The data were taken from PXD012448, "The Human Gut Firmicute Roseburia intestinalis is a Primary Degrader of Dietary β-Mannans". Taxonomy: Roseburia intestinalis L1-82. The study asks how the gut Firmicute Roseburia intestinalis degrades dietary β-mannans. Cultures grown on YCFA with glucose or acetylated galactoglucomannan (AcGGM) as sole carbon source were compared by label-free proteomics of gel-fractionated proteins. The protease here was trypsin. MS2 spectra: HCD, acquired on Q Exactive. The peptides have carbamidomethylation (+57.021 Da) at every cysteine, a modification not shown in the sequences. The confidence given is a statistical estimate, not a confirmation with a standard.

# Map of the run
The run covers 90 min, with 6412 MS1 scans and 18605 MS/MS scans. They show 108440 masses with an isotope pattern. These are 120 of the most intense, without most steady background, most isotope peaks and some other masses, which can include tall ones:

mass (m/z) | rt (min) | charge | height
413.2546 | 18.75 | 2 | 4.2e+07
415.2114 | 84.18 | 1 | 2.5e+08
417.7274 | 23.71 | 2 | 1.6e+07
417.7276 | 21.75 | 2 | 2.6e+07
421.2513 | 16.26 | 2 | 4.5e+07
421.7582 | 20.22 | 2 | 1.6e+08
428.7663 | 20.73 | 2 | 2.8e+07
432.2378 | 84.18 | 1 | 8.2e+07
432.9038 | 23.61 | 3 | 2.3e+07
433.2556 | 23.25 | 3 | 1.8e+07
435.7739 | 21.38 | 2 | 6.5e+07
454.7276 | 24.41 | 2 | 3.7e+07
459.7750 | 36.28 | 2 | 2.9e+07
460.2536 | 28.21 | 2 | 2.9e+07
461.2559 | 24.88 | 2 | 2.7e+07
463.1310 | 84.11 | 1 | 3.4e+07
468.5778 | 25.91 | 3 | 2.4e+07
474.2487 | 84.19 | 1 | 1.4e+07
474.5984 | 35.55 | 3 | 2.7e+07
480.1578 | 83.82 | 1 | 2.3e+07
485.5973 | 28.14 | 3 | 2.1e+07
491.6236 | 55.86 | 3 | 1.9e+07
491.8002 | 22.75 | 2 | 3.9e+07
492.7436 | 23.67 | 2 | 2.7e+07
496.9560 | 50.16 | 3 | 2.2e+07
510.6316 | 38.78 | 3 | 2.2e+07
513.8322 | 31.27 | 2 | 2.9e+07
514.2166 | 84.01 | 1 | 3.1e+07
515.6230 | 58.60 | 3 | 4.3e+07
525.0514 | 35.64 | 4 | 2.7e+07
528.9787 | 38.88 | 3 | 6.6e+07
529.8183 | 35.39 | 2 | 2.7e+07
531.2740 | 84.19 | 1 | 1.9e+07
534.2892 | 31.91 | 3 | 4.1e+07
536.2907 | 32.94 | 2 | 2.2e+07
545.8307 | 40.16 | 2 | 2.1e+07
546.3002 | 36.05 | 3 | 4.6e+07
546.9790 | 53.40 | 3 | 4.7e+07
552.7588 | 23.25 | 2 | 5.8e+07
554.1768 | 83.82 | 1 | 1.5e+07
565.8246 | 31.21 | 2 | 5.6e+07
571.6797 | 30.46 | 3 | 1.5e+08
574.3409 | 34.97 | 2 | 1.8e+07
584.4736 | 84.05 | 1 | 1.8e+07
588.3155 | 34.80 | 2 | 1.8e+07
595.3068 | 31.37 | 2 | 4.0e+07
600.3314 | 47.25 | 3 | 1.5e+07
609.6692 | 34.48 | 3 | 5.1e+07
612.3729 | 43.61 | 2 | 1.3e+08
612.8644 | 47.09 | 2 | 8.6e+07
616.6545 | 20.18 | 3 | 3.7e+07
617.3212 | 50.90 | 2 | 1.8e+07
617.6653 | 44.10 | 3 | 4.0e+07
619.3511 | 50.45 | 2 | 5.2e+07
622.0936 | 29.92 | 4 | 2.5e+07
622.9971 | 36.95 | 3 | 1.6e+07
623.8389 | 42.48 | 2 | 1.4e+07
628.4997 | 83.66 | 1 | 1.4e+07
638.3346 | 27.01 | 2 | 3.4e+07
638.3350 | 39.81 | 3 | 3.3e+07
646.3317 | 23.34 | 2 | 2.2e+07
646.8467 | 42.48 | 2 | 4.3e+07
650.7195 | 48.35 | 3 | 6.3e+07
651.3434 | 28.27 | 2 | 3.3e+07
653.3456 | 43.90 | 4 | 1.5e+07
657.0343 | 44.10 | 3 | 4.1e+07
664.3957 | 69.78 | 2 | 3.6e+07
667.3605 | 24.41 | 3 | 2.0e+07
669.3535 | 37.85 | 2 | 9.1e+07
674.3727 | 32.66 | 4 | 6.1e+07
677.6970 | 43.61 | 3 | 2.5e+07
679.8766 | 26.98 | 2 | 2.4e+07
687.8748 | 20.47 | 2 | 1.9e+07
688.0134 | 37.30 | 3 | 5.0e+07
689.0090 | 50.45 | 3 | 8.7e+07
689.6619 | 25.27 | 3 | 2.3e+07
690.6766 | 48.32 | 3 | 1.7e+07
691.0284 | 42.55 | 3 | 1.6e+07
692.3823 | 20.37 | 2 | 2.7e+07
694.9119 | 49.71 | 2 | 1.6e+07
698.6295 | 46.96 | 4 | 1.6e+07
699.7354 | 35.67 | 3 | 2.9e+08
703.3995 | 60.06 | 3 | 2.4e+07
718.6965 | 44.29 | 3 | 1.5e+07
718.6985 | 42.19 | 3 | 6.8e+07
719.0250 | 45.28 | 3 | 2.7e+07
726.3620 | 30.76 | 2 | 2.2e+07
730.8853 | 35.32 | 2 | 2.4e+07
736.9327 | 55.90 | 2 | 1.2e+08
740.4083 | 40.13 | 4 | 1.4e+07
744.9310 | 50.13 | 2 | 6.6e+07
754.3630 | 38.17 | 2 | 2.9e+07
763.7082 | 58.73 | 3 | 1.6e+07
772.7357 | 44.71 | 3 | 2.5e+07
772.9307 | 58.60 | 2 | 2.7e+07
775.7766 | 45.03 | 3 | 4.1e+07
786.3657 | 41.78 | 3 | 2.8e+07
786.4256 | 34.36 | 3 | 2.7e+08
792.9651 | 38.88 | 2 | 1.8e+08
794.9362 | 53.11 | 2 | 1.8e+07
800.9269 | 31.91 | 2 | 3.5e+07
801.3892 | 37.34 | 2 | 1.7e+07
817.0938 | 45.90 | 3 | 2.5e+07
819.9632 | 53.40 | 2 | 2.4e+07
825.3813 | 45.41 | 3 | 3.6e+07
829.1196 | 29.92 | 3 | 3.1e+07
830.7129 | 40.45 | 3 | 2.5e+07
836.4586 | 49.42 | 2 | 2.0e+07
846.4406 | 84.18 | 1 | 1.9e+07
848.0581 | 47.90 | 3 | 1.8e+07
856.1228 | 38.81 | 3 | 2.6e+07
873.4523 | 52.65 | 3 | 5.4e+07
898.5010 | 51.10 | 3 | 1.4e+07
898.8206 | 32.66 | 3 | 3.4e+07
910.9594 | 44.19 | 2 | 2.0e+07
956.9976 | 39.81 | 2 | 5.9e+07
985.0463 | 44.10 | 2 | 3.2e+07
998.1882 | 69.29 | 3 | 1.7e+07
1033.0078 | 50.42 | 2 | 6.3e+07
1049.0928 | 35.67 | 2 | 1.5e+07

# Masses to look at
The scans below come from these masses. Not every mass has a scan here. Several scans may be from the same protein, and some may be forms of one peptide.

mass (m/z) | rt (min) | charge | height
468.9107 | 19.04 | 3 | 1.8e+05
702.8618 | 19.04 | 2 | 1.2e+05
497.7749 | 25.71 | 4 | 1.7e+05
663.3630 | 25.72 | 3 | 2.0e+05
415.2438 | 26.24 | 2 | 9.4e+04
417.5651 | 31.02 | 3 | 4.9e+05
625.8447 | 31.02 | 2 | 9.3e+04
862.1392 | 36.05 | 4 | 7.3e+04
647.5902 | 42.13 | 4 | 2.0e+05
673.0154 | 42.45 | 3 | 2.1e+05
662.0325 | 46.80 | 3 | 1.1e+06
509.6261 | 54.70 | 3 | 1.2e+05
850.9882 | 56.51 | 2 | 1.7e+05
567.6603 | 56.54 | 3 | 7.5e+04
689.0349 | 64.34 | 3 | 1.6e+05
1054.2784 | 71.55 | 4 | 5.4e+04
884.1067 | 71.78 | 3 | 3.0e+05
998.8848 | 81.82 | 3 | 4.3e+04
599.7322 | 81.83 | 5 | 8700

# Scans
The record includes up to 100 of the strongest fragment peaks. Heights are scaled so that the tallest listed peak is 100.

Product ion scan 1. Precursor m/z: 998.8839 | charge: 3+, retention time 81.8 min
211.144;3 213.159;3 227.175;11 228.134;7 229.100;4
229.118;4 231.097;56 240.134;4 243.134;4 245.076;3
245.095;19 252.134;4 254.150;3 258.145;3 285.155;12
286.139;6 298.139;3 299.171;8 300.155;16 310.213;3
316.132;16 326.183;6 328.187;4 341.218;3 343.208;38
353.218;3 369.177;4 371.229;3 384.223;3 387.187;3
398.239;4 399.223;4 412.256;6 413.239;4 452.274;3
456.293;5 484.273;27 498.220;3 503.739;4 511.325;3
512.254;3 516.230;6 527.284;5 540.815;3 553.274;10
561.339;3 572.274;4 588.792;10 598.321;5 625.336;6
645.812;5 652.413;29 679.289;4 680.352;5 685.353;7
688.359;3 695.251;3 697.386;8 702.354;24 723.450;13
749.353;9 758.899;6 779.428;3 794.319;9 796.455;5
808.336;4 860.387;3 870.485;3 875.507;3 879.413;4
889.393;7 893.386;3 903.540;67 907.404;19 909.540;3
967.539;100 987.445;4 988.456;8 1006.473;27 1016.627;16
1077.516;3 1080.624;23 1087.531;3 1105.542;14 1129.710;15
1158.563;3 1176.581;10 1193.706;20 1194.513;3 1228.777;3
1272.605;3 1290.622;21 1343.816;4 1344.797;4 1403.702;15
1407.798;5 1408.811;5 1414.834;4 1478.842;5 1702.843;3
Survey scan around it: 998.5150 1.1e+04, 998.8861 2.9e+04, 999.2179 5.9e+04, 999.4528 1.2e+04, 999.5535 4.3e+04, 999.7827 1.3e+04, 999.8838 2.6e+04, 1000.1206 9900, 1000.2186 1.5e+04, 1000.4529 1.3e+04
Peak annotations: 343.208: y3 +PAR; 456.293: y4 +I; 652.413: y6 +PV; 723.450: y7 +A; 870.485: y8 +M[Oxidation]; 967.539: y9 +P; 484.273: y9++; 1080.624: y10 +I; 540.815: y10++; 1193.706: y11 +I; 1407.798: y13 +DV; 1478.842: y14 +A; 258.145: b3 +VGT; 387.187: b4 +E; 516.230: b5 +E; 679.289: b6 +Y; 794.319: b7 +D; 907.404: b8 +I; 1006.473: b9 +V; 1105.542: b10 +V; 1176.581: b11 +A; 1290.622: b12 +N; 1403.702: b13 +I; 1702.843: b16 +LAD; 326.183: y3-NH3; 903.540: y9-CH4SO; 452.274: y9-CH4SO++; 1016.627: y10-CH4SO; 1129.710: y11-CH4SO; 1228.777: y12-CH4SO; 1414.834: y14-CH4SO; 240.134: b3-H2O; 369.177: b4-H2O; 498.220: b5-H2O; 889.393: b8-H2O; 988.456: b9-H2O; 1087.531: b10-H2O; 1158.563: b11-H2O; 1272.605: b12-H2O; 879.413: a8; 211.144: int(IP); 213.159: int(IV); 227.175: int(IL); 228.134: int(NI); 229.118: int(DI); 231.097: int(TE); 245.095: int(PM[Oxidation]); 285.155: int(VAN); 286.139: int(ADV); 299.171: int(ANI); 300.155: int(LAD); 310.213: int(PVI); 316.132: int(PM[Oxidation]A); 328.187: int(DIV); 341.218: int(NIL); 384.223: int(VVAN); 398.239: int(VANI); 399.223: int(LADV); 412.256: int(ANIL); 413.239: int(ILAD); 512.254: int(PM[Oxidation]APV); 625.336: int(PM[Oxidation]APVI); 1408.811: y13 M+1
Sequences that fit:
* VGTEEYDIVVANILADVIIPM[Oxidation]APVIPAR [99%]
Source protein: Ribosomal protein L11 methyltransferase (prmA, C7GD50)

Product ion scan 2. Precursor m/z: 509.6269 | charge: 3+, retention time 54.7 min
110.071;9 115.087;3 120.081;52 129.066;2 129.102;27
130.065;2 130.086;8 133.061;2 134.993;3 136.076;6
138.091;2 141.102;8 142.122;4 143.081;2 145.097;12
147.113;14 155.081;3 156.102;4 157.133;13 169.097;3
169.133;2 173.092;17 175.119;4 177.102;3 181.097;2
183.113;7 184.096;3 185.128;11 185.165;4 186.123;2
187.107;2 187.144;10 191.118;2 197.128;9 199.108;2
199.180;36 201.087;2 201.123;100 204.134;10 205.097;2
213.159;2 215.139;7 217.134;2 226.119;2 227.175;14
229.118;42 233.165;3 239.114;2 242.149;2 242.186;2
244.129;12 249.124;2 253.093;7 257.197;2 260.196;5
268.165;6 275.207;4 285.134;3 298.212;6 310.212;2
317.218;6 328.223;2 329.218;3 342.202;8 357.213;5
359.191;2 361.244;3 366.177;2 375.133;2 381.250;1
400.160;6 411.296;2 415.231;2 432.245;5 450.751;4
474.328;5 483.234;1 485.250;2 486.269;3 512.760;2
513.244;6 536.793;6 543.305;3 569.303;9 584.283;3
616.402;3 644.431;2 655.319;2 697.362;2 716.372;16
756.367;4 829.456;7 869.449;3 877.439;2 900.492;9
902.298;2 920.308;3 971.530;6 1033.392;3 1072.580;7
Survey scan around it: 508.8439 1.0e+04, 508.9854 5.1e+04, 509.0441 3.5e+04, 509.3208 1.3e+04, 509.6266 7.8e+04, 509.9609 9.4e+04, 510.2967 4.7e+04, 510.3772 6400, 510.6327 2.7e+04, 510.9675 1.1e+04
Peak annotations: 147.113: y1 +K; 204.134: y2 +G; 317.218: y3 +I; 432.245: y4 +D; 569.303: y5 +H; 716.372: y6 +F; 829.456: y7 +I; 415.231: y7++; 900.492: y8 +A; 450.751: y8++; 971.530: y9 +A; 486.269: y9++; 1072.580: y10 +T; 536.793: y10++; 229.118: b2 +DL; 342.202: b3 +L; 129.102: y1-H2O; 130.086: y1-NH3; 186.123: y2-H2O; 187.107: y2-NH3; 201.123: a2; 115.087: int(AA-CO); 143.081: int(AA); 145.097: int(TA-CO); 155.081: int(TA-H2O); 173.092: int(TA); 187.144: int(IT-CO); 197.128: int(IT-H2O); 199.180: int(LL-CO); 215.139: int(IT); 226.119: int(TAA-H2O); 227.175: int(LL); 244.129: int(TAA); 253.093: int(HD); 285.134: int(FH); 310.212: int(LIT-H2O); 328.223: int(LIT); 357.213: int(ITAA); 366.177: int(HDI); 400.160: int(FHD); 513.244: int(IFHD); 110.071: H immonium; 120.081: F immonium
Sequences that fit:
* DLLITAAIFHDIGK [99%]
Source protein: 3'-5' exoribonuclease YhaM (yhaM, C7GG54)
Probable second peptide in the scan: ALLLLQDNGIITLK [z=3] - 185.128: b2; 260.196: y2; 298.212: b3; 361.244: y3; 411.296: b4; 474.328: y4; 644.431: y6

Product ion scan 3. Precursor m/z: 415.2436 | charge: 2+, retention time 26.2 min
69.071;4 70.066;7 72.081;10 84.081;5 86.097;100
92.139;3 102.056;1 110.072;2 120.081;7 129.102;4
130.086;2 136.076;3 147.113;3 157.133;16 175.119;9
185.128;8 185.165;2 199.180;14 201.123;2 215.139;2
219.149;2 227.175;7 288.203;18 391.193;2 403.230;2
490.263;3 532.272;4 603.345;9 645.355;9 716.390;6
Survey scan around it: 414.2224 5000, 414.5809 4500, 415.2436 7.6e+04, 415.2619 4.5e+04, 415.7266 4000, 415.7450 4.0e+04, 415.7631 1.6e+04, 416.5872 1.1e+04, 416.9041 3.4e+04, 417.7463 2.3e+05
Peak annotations: 175.119: y1 +R; 288.203: y2 +L; 403.230: y3 +D; 532.272: y4 +E; 645.355: y5 +L; 716.390: y6 +A; 185.128: b2 +IA; 157.133: a2; 86.097: L/I immonium; 102.056: E immonium
Sequences that fit:
* IALEDLR [99%]
Source protein: Ribosomal protein L11 methyltransferase (prmA, C7GD50)

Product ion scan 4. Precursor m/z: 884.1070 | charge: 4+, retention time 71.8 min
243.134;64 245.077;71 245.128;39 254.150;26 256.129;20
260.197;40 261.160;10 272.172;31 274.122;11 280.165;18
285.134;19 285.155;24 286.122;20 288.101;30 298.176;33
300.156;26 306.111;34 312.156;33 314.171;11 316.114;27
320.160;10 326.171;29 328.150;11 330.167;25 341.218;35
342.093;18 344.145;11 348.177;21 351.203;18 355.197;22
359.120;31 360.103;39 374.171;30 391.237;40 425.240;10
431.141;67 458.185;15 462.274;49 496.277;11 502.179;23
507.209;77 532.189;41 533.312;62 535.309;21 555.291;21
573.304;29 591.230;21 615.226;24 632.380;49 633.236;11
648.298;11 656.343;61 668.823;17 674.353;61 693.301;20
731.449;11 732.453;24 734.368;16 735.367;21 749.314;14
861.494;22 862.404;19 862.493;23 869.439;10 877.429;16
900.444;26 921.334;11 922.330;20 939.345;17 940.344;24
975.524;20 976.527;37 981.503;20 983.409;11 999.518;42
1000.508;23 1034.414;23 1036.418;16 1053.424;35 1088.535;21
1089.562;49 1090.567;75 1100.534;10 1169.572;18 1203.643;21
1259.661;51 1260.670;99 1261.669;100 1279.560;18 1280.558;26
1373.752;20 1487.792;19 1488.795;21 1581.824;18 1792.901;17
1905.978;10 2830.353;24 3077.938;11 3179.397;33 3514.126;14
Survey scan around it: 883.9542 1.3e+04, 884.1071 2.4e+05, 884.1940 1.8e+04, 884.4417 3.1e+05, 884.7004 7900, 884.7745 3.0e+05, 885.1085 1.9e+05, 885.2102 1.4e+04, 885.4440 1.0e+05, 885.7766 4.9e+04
Peak annotations: no assignments
Sequences that fit: unidentified
Several fragments fit a peptide of similar m/z: ASM[Oxidation]PGMMDTILNLGLNDEVVAAMIK [z=3] - 260.197: y2; 306.111: b3; 391.237: y3; 462.274: y4; 533.312: y5; 591.230: b6; 632.380: y6; 731.449: y7; 975.524: y9; 1089.562: y10; 1259.661: y12

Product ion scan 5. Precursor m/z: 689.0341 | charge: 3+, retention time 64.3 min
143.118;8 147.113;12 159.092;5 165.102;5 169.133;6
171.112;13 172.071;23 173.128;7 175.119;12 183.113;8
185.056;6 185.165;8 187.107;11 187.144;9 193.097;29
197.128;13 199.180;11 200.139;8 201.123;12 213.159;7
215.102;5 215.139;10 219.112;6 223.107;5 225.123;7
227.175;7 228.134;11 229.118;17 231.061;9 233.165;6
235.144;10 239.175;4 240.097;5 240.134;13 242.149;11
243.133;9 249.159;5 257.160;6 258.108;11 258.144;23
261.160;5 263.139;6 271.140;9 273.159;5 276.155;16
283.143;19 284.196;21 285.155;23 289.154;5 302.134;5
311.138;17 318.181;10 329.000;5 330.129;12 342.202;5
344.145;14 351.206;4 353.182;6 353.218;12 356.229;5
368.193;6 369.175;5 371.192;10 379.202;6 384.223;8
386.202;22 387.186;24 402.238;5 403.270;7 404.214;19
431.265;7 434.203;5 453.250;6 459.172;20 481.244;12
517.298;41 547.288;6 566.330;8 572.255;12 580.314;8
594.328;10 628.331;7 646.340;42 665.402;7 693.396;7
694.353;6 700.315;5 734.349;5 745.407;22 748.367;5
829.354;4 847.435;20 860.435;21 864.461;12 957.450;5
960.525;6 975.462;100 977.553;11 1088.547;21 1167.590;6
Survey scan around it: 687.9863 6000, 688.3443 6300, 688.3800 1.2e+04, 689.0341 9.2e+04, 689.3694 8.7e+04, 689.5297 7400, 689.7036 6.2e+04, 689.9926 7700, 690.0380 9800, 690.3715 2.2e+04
Peak annotations: 147.113: y1 +K; 276.155: y2 +E; 404.214: y3 +Q; 517.298: y4 +L; 646.340: y5 +E; 745.407: y6 +V; 860.435: y7 +D; 975.462: y8 +D; 1088.547: y9 +I; 171.112: b2 +LG; 284.196: b3 +I; 431.265: b4 +F; 594.328: b5 +Y; 693.396: b6 +V; 864.461: b8 +GN; 977.553: b9 +L; 258.144: y2-H2O; 386.202: y3-H2O; 387.186: y3-NH3; 628.331: y5-H2O; 957.450: y8-H2O; 847.435: b8-NH3; 960.525: b9-NH3; 143.118: a2; 403.270: a4; 566.330: a5; 665.402: a6; 172.071: int(GN); 187.107: int(DV-CO); 199.180: int(LI-CO); 200.139: int(NL-CO); 201.123: int(ID-CO); 215.102: int(DV); 215.139: int(EL-CO); 225.123: int(EL-H2O); 227.175: int(LI); 228.134: int(NL); 229.118: int(ID); 231.061: int(DD); 233.165: int(IF-CO); 235.144: int(YV-CO); 240.097: int(QE-H2O); 242.149: int(LQ); 243.133: int(EL); 258.108: int(QE); 261.160: int(IF); 263.139: int(YV); 271.140: int(VGN); 283.143: int(FY-CO); 285.155: int(GNL); 311.138: int(FY); 318.181: int(GIF); 330.129: int(DDV); 342.202: int(LID); 344.145: int(IDD); 353.182: int(ELQ-H2O); 371.192: int(ELQ); 384.223: int(VGNL); 434.203: int(YVGN); 459.172: int(DDVE); 481.244: int(GIFY)
Sequences that fit:
* LGIFYVGNLIDDVELQEK [99%]
Source protein: Ribosomal protein L11 methyltransferase (prmA, C7GD50)

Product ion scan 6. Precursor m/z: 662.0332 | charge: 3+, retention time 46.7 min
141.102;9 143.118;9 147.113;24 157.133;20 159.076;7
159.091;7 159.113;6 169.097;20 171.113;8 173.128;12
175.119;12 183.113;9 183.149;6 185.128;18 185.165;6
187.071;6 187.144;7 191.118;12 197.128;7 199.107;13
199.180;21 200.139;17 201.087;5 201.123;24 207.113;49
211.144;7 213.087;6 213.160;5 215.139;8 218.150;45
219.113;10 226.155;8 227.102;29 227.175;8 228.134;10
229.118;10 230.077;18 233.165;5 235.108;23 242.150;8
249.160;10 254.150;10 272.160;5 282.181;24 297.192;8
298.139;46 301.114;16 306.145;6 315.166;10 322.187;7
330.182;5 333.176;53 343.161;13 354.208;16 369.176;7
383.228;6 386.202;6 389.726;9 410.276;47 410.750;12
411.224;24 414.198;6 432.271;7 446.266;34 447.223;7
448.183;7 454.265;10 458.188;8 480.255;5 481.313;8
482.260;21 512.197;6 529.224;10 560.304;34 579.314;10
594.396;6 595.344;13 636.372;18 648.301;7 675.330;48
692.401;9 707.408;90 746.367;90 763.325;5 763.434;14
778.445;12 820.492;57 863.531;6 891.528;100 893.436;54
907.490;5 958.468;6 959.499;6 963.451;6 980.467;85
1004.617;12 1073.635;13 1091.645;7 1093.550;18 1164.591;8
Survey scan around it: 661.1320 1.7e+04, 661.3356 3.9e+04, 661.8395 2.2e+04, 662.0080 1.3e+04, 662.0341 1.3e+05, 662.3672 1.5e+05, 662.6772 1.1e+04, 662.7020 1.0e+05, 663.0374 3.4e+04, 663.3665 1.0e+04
Peak annotations: 147.113: y1 +K; 218.150: y2 +A; 333.176: y3 +D; 560.304: y5 +NI; 675.330: y6 +D; 746.367: y7 +A; 893.436: y8 +F; 447.223: y8++; 980.467: y9 +S; 1093.550: y10 +L; 1164.591: y11 +A; 226.155: b2 +KP; 297.192: b3 +A; 410.276: b4 +L; 636.372: b6 +PE; 707.408: b7 +A; 354.208: b7++; 820.492: b8 +L; 410.750: b8++; 891.528: b9 +A; 1004.617: b10 +L; 1091.645: b11 +S; 200.139: y2-H2O; 201.123: y2-NH3; 315.166: y3-H2O; 197.128: b4-NH3++; 1073.635: b11-H2O; 863.531: a9; 141.102: int(PA-CO); 157.133: int(AL-CO); 159.076: int(AD-CO); 169.097: int(PA); 183.149: int(LP-CO); 185.128: int(AL); 187.071: int(AD); 191.118: int(FA-CO); 199.107: int(PE-CO); 201.087: int(EA); 207.113: int(SF-CO); 211.144: int(LP); 219.113: int(FA); 227.102: int(PE); 228.134: int(NI); 229.118: int(ID); 230.077: int(DN); 235.108: int(SF); 254.150: int(ALS-H2O); 272.160: int(ALS); 282.181: int(PAL); 298.139: int(PEA); 301.114: int(ADN); 306.145: int(SFA); 343.161: int(DNI); 411.224: int(ALPE); 414.198: int(ADNI); 448.183: int(FADN); 458.188: int(DNID); 482.260: int(PEALA); 579.314: int(PALPEA); 595.344: int(PEALAL)
Sequences that fit:
* KPALPEALALSFADNIDAK [99%]
Source protein: 3'-5' exoribonuclease YhaM (yhaM, C7GG54)

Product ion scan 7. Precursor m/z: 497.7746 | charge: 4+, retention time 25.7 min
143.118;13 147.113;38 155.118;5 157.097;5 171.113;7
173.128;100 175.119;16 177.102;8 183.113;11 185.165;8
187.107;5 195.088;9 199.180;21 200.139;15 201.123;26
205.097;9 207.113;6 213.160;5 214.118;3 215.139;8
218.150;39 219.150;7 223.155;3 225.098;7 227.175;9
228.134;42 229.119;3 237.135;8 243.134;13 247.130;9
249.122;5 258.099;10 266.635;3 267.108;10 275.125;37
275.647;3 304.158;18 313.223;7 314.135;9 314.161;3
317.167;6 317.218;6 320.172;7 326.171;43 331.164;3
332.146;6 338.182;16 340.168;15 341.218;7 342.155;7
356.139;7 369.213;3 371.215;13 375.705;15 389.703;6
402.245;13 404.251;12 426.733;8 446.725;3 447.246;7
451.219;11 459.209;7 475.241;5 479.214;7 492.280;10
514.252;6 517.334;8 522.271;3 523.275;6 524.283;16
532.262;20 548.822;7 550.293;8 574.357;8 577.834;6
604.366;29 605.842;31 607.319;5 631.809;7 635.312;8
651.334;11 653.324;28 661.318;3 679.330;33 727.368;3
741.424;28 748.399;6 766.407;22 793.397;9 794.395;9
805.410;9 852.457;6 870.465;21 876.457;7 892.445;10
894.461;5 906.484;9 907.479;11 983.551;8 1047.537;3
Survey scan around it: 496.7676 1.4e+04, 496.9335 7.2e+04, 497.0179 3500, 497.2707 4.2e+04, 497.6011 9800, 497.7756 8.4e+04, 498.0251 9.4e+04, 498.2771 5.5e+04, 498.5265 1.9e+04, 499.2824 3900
Peak annotations: 147.113: y1 +K; 218.150: y2 +A; 317.218: y3 +V; 404.251: y4 +S; 517.334: y5 +L; 604.366: y6 +S; 741.424: y7 +H; 371.215: y7++; 870.465: y8 +E; 983.551: y9 +L; 492.280: y9++; 548.822: y10++ +L; 605.842: y12++ +GG; 201.123: b2 +TV; 338.182: b3 +H; 475.241: b4 +H; 532.262: b5 +G; 266.635: b5++; 679.330: b6 +F; 340.168: b6++; 389.703: b7++ +V; 892.445: b9 +GG; 446.725: b9++; 200.139: y2-H2O; 852.457: y8-H2O; 426.733: y8-H2O++; 183.113: b2-H2O; 320.172: b3-H2O; 229.119: b4-H2O++; 514.252: b5-H2O; 661.318: b6-H2O; 331.164: b6-H2O++; 727.368: b14-H2O++; 173.128: a2; 447.246: a4; 651.334: a6; 143.118: int(GL-CO); 157.097: int(VG); 171.113: int(GL); 177.102: int(GF-CO); 187.107: int(SV); 195.088: int(HG); 199.180: int(LL-CO); 205.097: int(GF); 214.118: int(VGG); 215.139: int(LE-CO); 225.098: int(HS); 227.175: int(LL); 237.135: int(VH); 243.134: int(LE); 247.130: int(HH-CO); 267.108: int(EH); 275.125: int(HH); 332.146: int(HHG); 342.155: int(HGF); 479.214: int(HHGF)
Sequences that fit:
* TVHHGFVGGLLEHSLSVAK [99%]
Source protein: 3'-5' exoribonuclease YhaM (yhaM, C7GG54)
Probable second peptide in the scan: AGVLETTFR [z=2] - 175.119: y1; 228.134: b3; 341.218: b4; 524.283: y4; 653.324: y5; 766.407: y6

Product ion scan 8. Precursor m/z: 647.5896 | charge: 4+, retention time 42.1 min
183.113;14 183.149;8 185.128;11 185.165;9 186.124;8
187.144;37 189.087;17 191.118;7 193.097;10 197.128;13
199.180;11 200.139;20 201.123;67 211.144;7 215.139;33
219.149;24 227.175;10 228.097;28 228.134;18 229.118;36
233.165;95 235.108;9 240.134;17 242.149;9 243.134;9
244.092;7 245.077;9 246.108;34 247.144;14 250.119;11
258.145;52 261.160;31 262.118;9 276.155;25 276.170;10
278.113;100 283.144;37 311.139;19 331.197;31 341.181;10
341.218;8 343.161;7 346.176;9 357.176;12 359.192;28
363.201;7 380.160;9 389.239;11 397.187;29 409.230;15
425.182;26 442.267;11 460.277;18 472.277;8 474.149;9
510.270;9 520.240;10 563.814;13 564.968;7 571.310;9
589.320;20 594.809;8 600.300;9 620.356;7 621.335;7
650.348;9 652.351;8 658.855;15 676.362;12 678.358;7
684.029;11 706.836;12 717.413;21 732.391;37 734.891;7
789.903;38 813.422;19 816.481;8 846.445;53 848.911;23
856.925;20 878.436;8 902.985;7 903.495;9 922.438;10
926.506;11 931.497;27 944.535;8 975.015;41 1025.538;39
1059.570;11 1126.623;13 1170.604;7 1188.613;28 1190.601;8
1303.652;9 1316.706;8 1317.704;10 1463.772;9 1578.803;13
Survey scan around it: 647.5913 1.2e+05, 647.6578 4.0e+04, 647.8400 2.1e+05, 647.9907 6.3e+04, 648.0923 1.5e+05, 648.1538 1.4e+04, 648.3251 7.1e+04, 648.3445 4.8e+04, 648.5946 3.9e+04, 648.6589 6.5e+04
Peak annotations: 276.155: y2 +EK; 389.239: y3 +I; 460.277: y4 +A; 589.320: y5 +E; 717.413: y6 +K; 816.481: y7 +V; 944.535: y8 +Q; 1059.570: y9 +D; 1188.613: y10 +E; 594.809: y10++; 1316.706: y11 +K; 658.855: y11++; 1463.772: y12 +F; 732.391: y12++; 1578.803: y13 +D; 789.903: y13++; 846.445: y14++ +I; 902.985: y15++ +I; 931.497: y16++ +G; 621.335: y16+++; 975.015: y17++ +S; 650.348: y17+++; 1025.538: y18++ +T; 684.029: y18+++; 278.113: b3 +GGY; 425.182: b4 +F; 258.145: y2-H2O; 442.267: y4-H2O; 571.310: y5-H2O; 1170.604: y10-H2O; 878.436: b9-H2O; 250.119: a3; 397.187: a4; 228.097: int(TSG-H2O); 246.108: int(TSG); 343.161: int(DQV); 359.192: int(ITSG); 520.240: int(DFKE); 903.495: y15++ M+1; 1317.704: y11 M+1
Sequences that fit:
* GGYFITSGIIDFKEDQVKEAIEK [99%]
Source protein: Ribosomal protein L11 methyltransferase (prmA, C7GD50)

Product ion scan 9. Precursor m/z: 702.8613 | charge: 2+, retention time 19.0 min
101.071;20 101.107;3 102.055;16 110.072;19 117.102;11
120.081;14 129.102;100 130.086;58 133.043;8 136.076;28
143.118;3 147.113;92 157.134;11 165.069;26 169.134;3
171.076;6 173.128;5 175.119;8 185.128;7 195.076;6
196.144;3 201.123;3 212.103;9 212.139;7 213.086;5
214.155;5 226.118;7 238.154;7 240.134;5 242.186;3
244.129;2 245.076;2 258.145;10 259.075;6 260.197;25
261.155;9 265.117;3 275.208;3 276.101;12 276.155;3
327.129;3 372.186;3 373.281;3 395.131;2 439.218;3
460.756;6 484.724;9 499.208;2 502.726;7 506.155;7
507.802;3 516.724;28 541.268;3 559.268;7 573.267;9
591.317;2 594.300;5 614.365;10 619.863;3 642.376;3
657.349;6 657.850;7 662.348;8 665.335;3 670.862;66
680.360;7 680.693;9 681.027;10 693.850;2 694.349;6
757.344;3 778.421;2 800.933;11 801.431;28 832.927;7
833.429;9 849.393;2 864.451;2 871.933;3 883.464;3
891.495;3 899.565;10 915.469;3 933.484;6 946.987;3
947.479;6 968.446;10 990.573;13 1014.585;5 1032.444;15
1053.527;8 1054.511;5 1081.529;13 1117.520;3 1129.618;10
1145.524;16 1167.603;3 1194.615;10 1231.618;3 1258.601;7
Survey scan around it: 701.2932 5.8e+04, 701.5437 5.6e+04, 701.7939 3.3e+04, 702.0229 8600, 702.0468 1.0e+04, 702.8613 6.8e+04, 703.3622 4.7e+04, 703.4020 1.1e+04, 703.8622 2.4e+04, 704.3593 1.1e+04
Peak annotations: 147.113: y1 +K; 260.197: y2 +I; 373.281: y3 +L; 899.565: y7; 1014.585: y8 +D; 507.802: y8++; 1129.618: y9 +D; 276.101: b2 +M[Oxidation]Q; 506.155: b4 +DD; 1032.444: b8; 516.724: b8++; 1145.524: b9 +L; 573.267: b9++; 1258.601: b10 +I; 129.102: y1-H2O; 130.086: y1-NH3; 242.186: y2-H2O; 212.103: b2-CH4SO; 259.075: b2-NH3; 327.129: b3-CH4SO; 968.446: b8-CH4SO; 1081.529: b9-CH4SO; 1194.615: b10-CH4SO; 670.862: precursor-CH4SO++; 693.850: precursor-H2O++; 694.349: precursor-NH3++; 101.071: Q immonium; 101.107: K immonium; 102.055: E immonium
Sequences that fit:
* M[Oxidation]QDDIREQLIK [99%]
Source protein: Uncharacterized protein (RIL182_01380, C7GFP1)

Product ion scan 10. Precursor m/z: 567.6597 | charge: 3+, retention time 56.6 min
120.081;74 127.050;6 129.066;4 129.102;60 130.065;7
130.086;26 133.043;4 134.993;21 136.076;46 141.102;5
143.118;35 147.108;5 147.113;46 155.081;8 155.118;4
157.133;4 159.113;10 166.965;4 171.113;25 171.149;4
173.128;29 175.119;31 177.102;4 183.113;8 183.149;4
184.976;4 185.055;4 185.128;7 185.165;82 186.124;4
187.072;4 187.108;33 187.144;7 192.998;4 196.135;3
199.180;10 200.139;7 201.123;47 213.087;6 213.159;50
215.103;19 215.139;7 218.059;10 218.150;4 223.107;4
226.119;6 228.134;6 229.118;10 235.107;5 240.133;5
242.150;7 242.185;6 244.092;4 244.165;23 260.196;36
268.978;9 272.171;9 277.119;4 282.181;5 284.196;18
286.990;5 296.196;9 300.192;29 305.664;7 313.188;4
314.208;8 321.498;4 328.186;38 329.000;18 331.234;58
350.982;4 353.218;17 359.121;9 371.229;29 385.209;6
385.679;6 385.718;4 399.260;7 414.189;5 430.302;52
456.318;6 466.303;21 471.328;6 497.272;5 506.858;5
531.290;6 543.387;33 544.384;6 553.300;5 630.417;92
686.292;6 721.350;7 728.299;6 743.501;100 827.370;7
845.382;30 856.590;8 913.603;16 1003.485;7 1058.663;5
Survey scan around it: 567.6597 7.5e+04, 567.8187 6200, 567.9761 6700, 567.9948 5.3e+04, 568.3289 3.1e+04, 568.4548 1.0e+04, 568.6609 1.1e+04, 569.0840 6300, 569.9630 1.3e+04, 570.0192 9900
Peak annotations: 147.113: y1 +K; 260.196: y2 +L; 331.234: y3 +A; 430.302: y4 +V; 543.387: y5 +I; 630.417: y6 +S; 743.501: y7 +L; 856.590: y8 +I; 913.603: y9 +G; 213.159: b2 +VL; 328.186: b3 +D; 845.382: b9; 129.102: y1-H2O; 130.086: y1-NH3; 242.185: y2-H2O; 314.208: y3-NH3; 827.370: b9-H2O; 185.165: a2; 300.192: a3; 143.118: int(GI-CO); 157.133: int(AL-CO); 171.113: int(GI); 173.128: int(LS-CO); 183.113: int(LS-H2O); 185.128: int(AL); 187.108: int(DV-CO); 201.123: int(LS); 215.103: int(DV); 218.059: int(GC); 229.118: int(LD); 284.196: int(GIL); 371.229: int(SGIL); 385.209: int(LDVG); 133.043: C(cam) immonium
Sequences that fit:
* VLDVGCGSGILSIVALK [99%]
Source protein: Ribosomal protein L11 methyltransferase (prmA, C7GD50)

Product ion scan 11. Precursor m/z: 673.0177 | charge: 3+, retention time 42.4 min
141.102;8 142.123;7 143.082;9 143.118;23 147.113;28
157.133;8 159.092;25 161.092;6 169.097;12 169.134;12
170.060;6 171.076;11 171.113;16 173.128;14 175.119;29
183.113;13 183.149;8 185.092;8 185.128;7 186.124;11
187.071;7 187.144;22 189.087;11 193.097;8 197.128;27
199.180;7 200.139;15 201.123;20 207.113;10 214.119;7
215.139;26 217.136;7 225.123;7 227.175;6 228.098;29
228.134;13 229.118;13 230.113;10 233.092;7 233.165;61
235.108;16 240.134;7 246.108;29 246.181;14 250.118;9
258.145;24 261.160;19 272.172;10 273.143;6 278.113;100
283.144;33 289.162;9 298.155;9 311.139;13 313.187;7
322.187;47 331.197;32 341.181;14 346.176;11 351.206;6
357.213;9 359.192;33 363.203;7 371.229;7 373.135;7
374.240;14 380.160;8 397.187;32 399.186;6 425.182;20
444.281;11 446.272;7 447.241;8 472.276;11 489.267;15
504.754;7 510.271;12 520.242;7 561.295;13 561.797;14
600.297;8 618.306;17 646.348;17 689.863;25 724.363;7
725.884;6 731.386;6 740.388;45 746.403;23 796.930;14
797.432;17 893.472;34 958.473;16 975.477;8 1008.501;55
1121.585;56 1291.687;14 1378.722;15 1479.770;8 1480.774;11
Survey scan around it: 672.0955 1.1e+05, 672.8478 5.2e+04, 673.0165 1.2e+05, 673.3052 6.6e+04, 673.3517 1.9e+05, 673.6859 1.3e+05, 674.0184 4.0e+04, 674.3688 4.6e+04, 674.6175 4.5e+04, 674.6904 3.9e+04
Relative to scan 8, this peptide measures about 570.30 Da lighter. The peaks in common include scan 8's b3 and b4. Moved by the same mass: that scan's y6 to 147.113 (y1 here), y7 to 246.181 (y2 here), y8 to 374.240 (y3 here), y9 to 489.267 (y4 here), y10 to 618.306 (y5 here).
Peak annotations: 147.113: y1 +K; 246.181: y2 +V; 374.240: y3 +Q; 489.267: y4 +D; 618.306: y5 +E; 746.403: y6 +K; 893.472: y7 +F; 447.241: y7++; 1008.501: y8 +D; 504.754: y8++; 1121.585: y9 +I; 561.295: y9++; 1291.687: y11 +GI; 646.348: y11++; 1378.722: y12 +S; 689.863: y12++; 1479.770: y13 +T; 740.388: y13++; 796.930: y14++ +I; 278.113: b3 +GGY; 425.182: b4 +F; 357.213: y3-NH3; 600.297: y5-H2O; 731.386: y13-H2O++; 250.118: a3; 397.187: a4; 228.098: int(TSG-H2O); 240.134: int(SGI-H2O); 246.108: int(TSG); 258.145: int(SGI); 359.192: int(ITSG); 371.229: int(SGII); 373.135: int(EDQ); 520.242: int(DFKE); 561.797: y9++ M+1; 797.432: y14++ M+1; 1480.774: y13 M+1
Sequences that fit:
* GGYFITSGIIDFKEDQVK [99%]
Source protein: Ribosomal protein L11 methyltransferase (prmA, C7GD50)

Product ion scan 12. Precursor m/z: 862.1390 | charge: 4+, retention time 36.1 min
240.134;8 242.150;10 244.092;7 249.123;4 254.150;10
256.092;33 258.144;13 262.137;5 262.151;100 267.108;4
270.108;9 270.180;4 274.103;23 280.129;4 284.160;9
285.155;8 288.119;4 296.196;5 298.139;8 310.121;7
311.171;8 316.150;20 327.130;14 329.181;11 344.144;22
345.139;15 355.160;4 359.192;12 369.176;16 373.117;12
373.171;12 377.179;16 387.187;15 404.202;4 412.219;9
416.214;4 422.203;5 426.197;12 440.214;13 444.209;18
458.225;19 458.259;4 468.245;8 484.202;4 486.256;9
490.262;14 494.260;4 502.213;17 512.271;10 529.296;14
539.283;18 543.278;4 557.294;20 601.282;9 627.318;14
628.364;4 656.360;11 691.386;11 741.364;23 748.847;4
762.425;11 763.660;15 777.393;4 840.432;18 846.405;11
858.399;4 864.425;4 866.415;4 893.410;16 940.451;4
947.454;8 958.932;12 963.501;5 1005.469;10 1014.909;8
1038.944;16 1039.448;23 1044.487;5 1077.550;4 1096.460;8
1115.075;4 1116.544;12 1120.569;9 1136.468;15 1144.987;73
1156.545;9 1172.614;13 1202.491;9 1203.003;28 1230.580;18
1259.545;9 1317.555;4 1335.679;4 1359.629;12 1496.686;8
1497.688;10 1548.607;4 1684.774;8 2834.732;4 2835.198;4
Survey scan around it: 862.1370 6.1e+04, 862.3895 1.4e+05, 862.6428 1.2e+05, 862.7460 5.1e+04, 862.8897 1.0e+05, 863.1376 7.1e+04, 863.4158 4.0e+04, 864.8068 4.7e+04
Peak annotations: 262.151: y2 +SR; 377.179: y3 +D; 490.262: y4 +L; 627.318: y5 +H; 741.364: y6 +N; 840.432: y7 +V; 1116.544: y9 +FE; 1230.580: y10 +N; 1359.629: y11 +E; 1496.686: y12 +H; 748.847: y12++; 1684.774: y14 +ST; 893.410: y15++ +T; 958.932: y16++ +M; 1038.944: y17++ +C; 1096.460: y18++ +D; 1144.987: y19++ +P; 763.660: y19+++; 1202.491: y20++ +D; 242.150: b3 +LGA; 329.181: b4 +S; 458.225: b5 +E; 557.294: b6 +V; 656.360: b7 +V; 1136.468: y19-NH3++; 311.171: b4-H2O; 440.214: b5-H2O; 539.283: b6-H2O; 529.296: a6; 628.364: a7; 240.134: int(VGT-H2O); 244.092: int(EN); 256.092: int(GTD-H2O); 258.144: int(VGT); 267.108: int(HE); 270.108: int(ASE-H2O); 274.103: int(GTD); 288.119: int(ASE); 298.139: int(SEV-H2O); 316.150: int(SEV); 344.144: int(DLD); 345.139: int(GASE); 373.117: int(PDC); 373.171: int(VGTD); 387.187: int(ASEV); 1039.448: y17++ M+1; 1497.688: y12 M+1
Sequences that fit:
* LGASEVVGTDLDPDCMTSTHENFEVNHLDSR [99%]
Source protein: Ribosomal protein L11 methyltransferase (prmA, C7GD50)

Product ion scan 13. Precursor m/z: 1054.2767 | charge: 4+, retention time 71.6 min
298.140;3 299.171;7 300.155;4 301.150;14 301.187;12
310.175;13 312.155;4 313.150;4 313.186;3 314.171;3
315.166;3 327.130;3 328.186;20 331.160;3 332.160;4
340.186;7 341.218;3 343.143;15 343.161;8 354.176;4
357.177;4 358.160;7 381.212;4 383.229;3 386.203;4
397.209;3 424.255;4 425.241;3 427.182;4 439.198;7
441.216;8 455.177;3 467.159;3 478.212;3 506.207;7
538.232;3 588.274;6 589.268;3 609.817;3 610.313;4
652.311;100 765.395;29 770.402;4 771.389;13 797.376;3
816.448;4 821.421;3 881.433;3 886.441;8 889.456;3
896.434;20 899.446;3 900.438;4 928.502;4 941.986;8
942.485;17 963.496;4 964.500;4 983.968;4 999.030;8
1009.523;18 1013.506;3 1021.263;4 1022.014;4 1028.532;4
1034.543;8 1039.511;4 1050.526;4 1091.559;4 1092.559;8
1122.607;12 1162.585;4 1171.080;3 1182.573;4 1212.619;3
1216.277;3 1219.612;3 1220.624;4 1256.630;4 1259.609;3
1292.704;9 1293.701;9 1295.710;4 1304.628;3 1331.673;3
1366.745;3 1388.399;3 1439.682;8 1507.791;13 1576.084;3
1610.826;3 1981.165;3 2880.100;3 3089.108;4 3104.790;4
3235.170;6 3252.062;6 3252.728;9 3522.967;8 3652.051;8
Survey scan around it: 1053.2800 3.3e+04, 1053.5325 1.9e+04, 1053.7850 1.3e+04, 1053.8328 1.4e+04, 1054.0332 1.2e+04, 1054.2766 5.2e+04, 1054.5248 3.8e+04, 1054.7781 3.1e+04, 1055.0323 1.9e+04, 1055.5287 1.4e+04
Peak annotations: no assignments
Sequences that fit: unknown

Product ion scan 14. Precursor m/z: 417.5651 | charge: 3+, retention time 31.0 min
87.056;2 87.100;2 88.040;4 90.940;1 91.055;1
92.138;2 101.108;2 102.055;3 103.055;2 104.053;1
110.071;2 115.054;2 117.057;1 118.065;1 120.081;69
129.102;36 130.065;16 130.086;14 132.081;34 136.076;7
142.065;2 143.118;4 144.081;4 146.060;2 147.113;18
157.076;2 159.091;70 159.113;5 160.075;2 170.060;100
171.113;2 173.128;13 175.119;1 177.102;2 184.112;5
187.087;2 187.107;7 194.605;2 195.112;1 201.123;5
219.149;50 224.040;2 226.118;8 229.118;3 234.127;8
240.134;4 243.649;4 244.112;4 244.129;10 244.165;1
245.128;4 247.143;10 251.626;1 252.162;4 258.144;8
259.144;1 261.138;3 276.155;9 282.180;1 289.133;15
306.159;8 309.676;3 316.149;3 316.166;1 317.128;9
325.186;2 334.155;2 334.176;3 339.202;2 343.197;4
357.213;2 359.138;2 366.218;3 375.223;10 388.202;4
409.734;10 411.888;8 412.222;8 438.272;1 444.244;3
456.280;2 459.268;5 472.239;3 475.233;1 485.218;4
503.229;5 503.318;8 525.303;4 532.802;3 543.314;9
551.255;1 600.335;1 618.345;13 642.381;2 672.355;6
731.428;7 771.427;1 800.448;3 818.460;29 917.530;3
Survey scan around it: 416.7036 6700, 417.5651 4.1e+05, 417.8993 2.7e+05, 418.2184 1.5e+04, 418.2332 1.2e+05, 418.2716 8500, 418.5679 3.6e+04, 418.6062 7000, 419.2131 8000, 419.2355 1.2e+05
Peak annotations: 147.113: y1 +K; 276.155: y2 +E; 375.223: y3 +V; 503.318: y4 +K; 252.162: y4++; 618.345: y5 +D; 309.676: y5++; 731.428: y6 +L; 366.218: y6++; 818.460: y7 +S; 409.734: y7++; 917.530: y8 +V; 459.268: y8++; 532.802: y9++ +F; 334.155: b2 +WF; 129.102: y1-H2O; 130.086: y1-NH3; 258.144: y2-H2O; 357.213: y3-H2O; 243.649: y4-NH3++; 600.335: y5-H2O; 800.448: y7-H2O; 306.159: a2; 411.888: precursor-NH3+++; 316.149: int(SLD); 316.166: int(FVS-H2O); 334.176: int(FVS); 343.197: int(DKV); 444.244: int(SLDK); 456.280: int(LDKV); 472.239: int(DKVE); 88.040: D immonium; 101.108: K immonium; 102.055: E immonium; 120.081: F immonium; 159.091: W immonium; 412.222: precursor-NH3+++ M+1
Sequences that fit:
* WFVSLDKVEK [99%]
Source protein: SSB (RIL182_02276, C7GC33)

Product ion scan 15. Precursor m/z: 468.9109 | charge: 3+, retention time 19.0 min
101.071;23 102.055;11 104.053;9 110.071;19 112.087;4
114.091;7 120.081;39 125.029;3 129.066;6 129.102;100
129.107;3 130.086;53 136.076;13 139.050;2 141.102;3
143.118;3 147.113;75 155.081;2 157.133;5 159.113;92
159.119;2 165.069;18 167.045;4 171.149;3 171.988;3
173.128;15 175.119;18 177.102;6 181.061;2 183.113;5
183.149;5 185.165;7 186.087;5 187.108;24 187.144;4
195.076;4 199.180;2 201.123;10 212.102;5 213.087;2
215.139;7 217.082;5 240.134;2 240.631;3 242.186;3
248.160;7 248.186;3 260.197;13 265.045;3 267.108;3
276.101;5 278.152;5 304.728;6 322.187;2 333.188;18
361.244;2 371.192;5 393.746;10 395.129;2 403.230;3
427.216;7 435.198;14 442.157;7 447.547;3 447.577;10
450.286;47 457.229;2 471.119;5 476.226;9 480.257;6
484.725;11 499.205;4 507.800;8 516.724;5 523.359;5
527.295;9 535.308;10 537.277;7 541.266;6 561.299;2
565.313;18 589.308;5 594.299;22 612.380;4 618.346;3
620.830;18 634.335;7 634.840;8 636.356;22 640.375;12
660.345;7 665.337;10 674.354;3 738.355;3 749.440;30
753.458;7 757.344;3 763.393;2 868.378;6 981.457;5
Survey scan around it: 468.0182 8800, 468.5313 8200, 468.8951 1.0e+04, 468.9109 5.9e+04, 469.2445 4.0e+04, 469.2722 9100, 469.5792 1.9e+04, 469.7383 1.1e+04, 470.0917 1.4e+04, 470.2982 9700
The same neutral mass as scan 9, at another charge and at about the same time. The peaks in common include scan 9's b2, b8++, y1, y2 and y8++.
Peak annotations: 147.113: y1 +K; 260.197: y2 +I; 187.144: y3++ +L; 393.746: y6++ +REQ; 450.286: y7++ +I; 507.800: y8++ +D; 565.313: y9++ +D; 276.101: b2 +M[Oxidation]Q; 516.724: b8++; 129.102: y1-H2O; 130.086: y1-NH3; 242.186: y2-H2O; 620.830: y10-NH3++; 212.102: b2-CH4SO; 442.157: b4-CH4SO; 447.577: precursor-CH4SO+++; 371.192: int(EQL); 527.295: int(IREQ); 101.071: Q immonium; 102.055: E immonium; 104.053: M immonium; 112.087: R-NH3 immonium
Sequences that fit:
* M[Oxidation]QDDIREQLIK [99%]
Source protein: Uncharacterized protein (RIL182_01380, C7GFP1)
Probable second peptide in the scan: SVITSSLTK [z=2] - 187.108: b2; 248.160: y2; 361.244: y3; 535.308: y5; 636.356: y6; 749.440: y7

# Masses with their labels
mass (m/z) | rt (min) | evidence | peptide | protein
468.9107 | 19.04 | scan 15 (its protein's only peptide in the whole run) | M[Oxidation]QDDIREQLIK | Uncharacterized protein (C7GFP1) (rests on one peptide)
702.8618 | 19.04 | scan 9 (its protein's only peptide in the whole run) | M[Oxidation]QDDIREQLIK | Uncharacterized protein (C7GFP1) (rests on one peptide)
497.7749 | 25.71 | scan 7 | TVHHGFVGGLLEHSLSVAK | yhaM
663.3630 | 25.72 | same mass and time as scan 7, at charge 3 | TVHHGFVGGLLEHSLSVAK | yhaM
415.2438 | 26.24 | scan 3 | IALEDLR | prmA
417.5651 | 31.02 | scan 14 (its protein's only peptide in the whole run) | WFVSLDKVEK | SSB (C7GC33) (rests on one peptide)
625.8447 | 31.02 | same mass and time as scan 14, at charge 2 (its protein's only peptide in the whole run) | WFVSLDKVEK | SSB (C7GC33) (rests on one peptide)
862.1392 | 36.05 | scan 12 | LGASEVVGTDLDPDCMTSTHENFEVNHLDSR | prmA
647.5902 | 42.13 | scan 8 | GGYFITSGIIDFKEDQVKEAIEK | prmA
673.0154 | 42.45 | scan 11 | GGYFITSGIIDFKEDQVK | prmA
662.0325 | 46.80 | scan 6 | KPALPEALALSFADNIDAK | yhaM
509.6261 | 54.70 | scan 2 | DLLITAAIFHDIGK | yhaM
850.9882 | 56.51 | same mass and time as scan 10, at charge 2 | VLDVGCGSGILSIVALK | prmA
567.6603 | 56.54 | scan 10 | VLDVGCGSGILSIVALK | prmA
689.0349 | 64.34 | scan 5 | LGIFYVGNLIDDVELQEK | prmA
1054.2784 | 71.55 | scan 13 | no label | -
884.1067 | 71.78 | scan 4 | no label | -
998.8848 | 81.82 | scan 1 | VGTEEYDIVVANILADVIIPM[Oxidation]APVIPAR | prmA
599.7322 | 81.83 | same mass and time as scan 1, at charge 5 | VGTEEYDIVVANILADVIIPM[Oxidation]APVIPAR | prmA

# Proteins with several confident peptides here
- Scans 1, 3, 5, 8, 10, 11 and 12: 7 peptides of Ribosomal protein L11 methyltransferase (prmA, C7GD50). These scans cover residues 83-89, 186-279 and 283-305 of its 327 residues.
- Scans 2, 6 and 7: 3 peptides of 3'-5' exoribonuclease YhaM (yhaM, C7GG54). These scans cover residues 152-170, 185-198 and 263-281 of its 316 residues.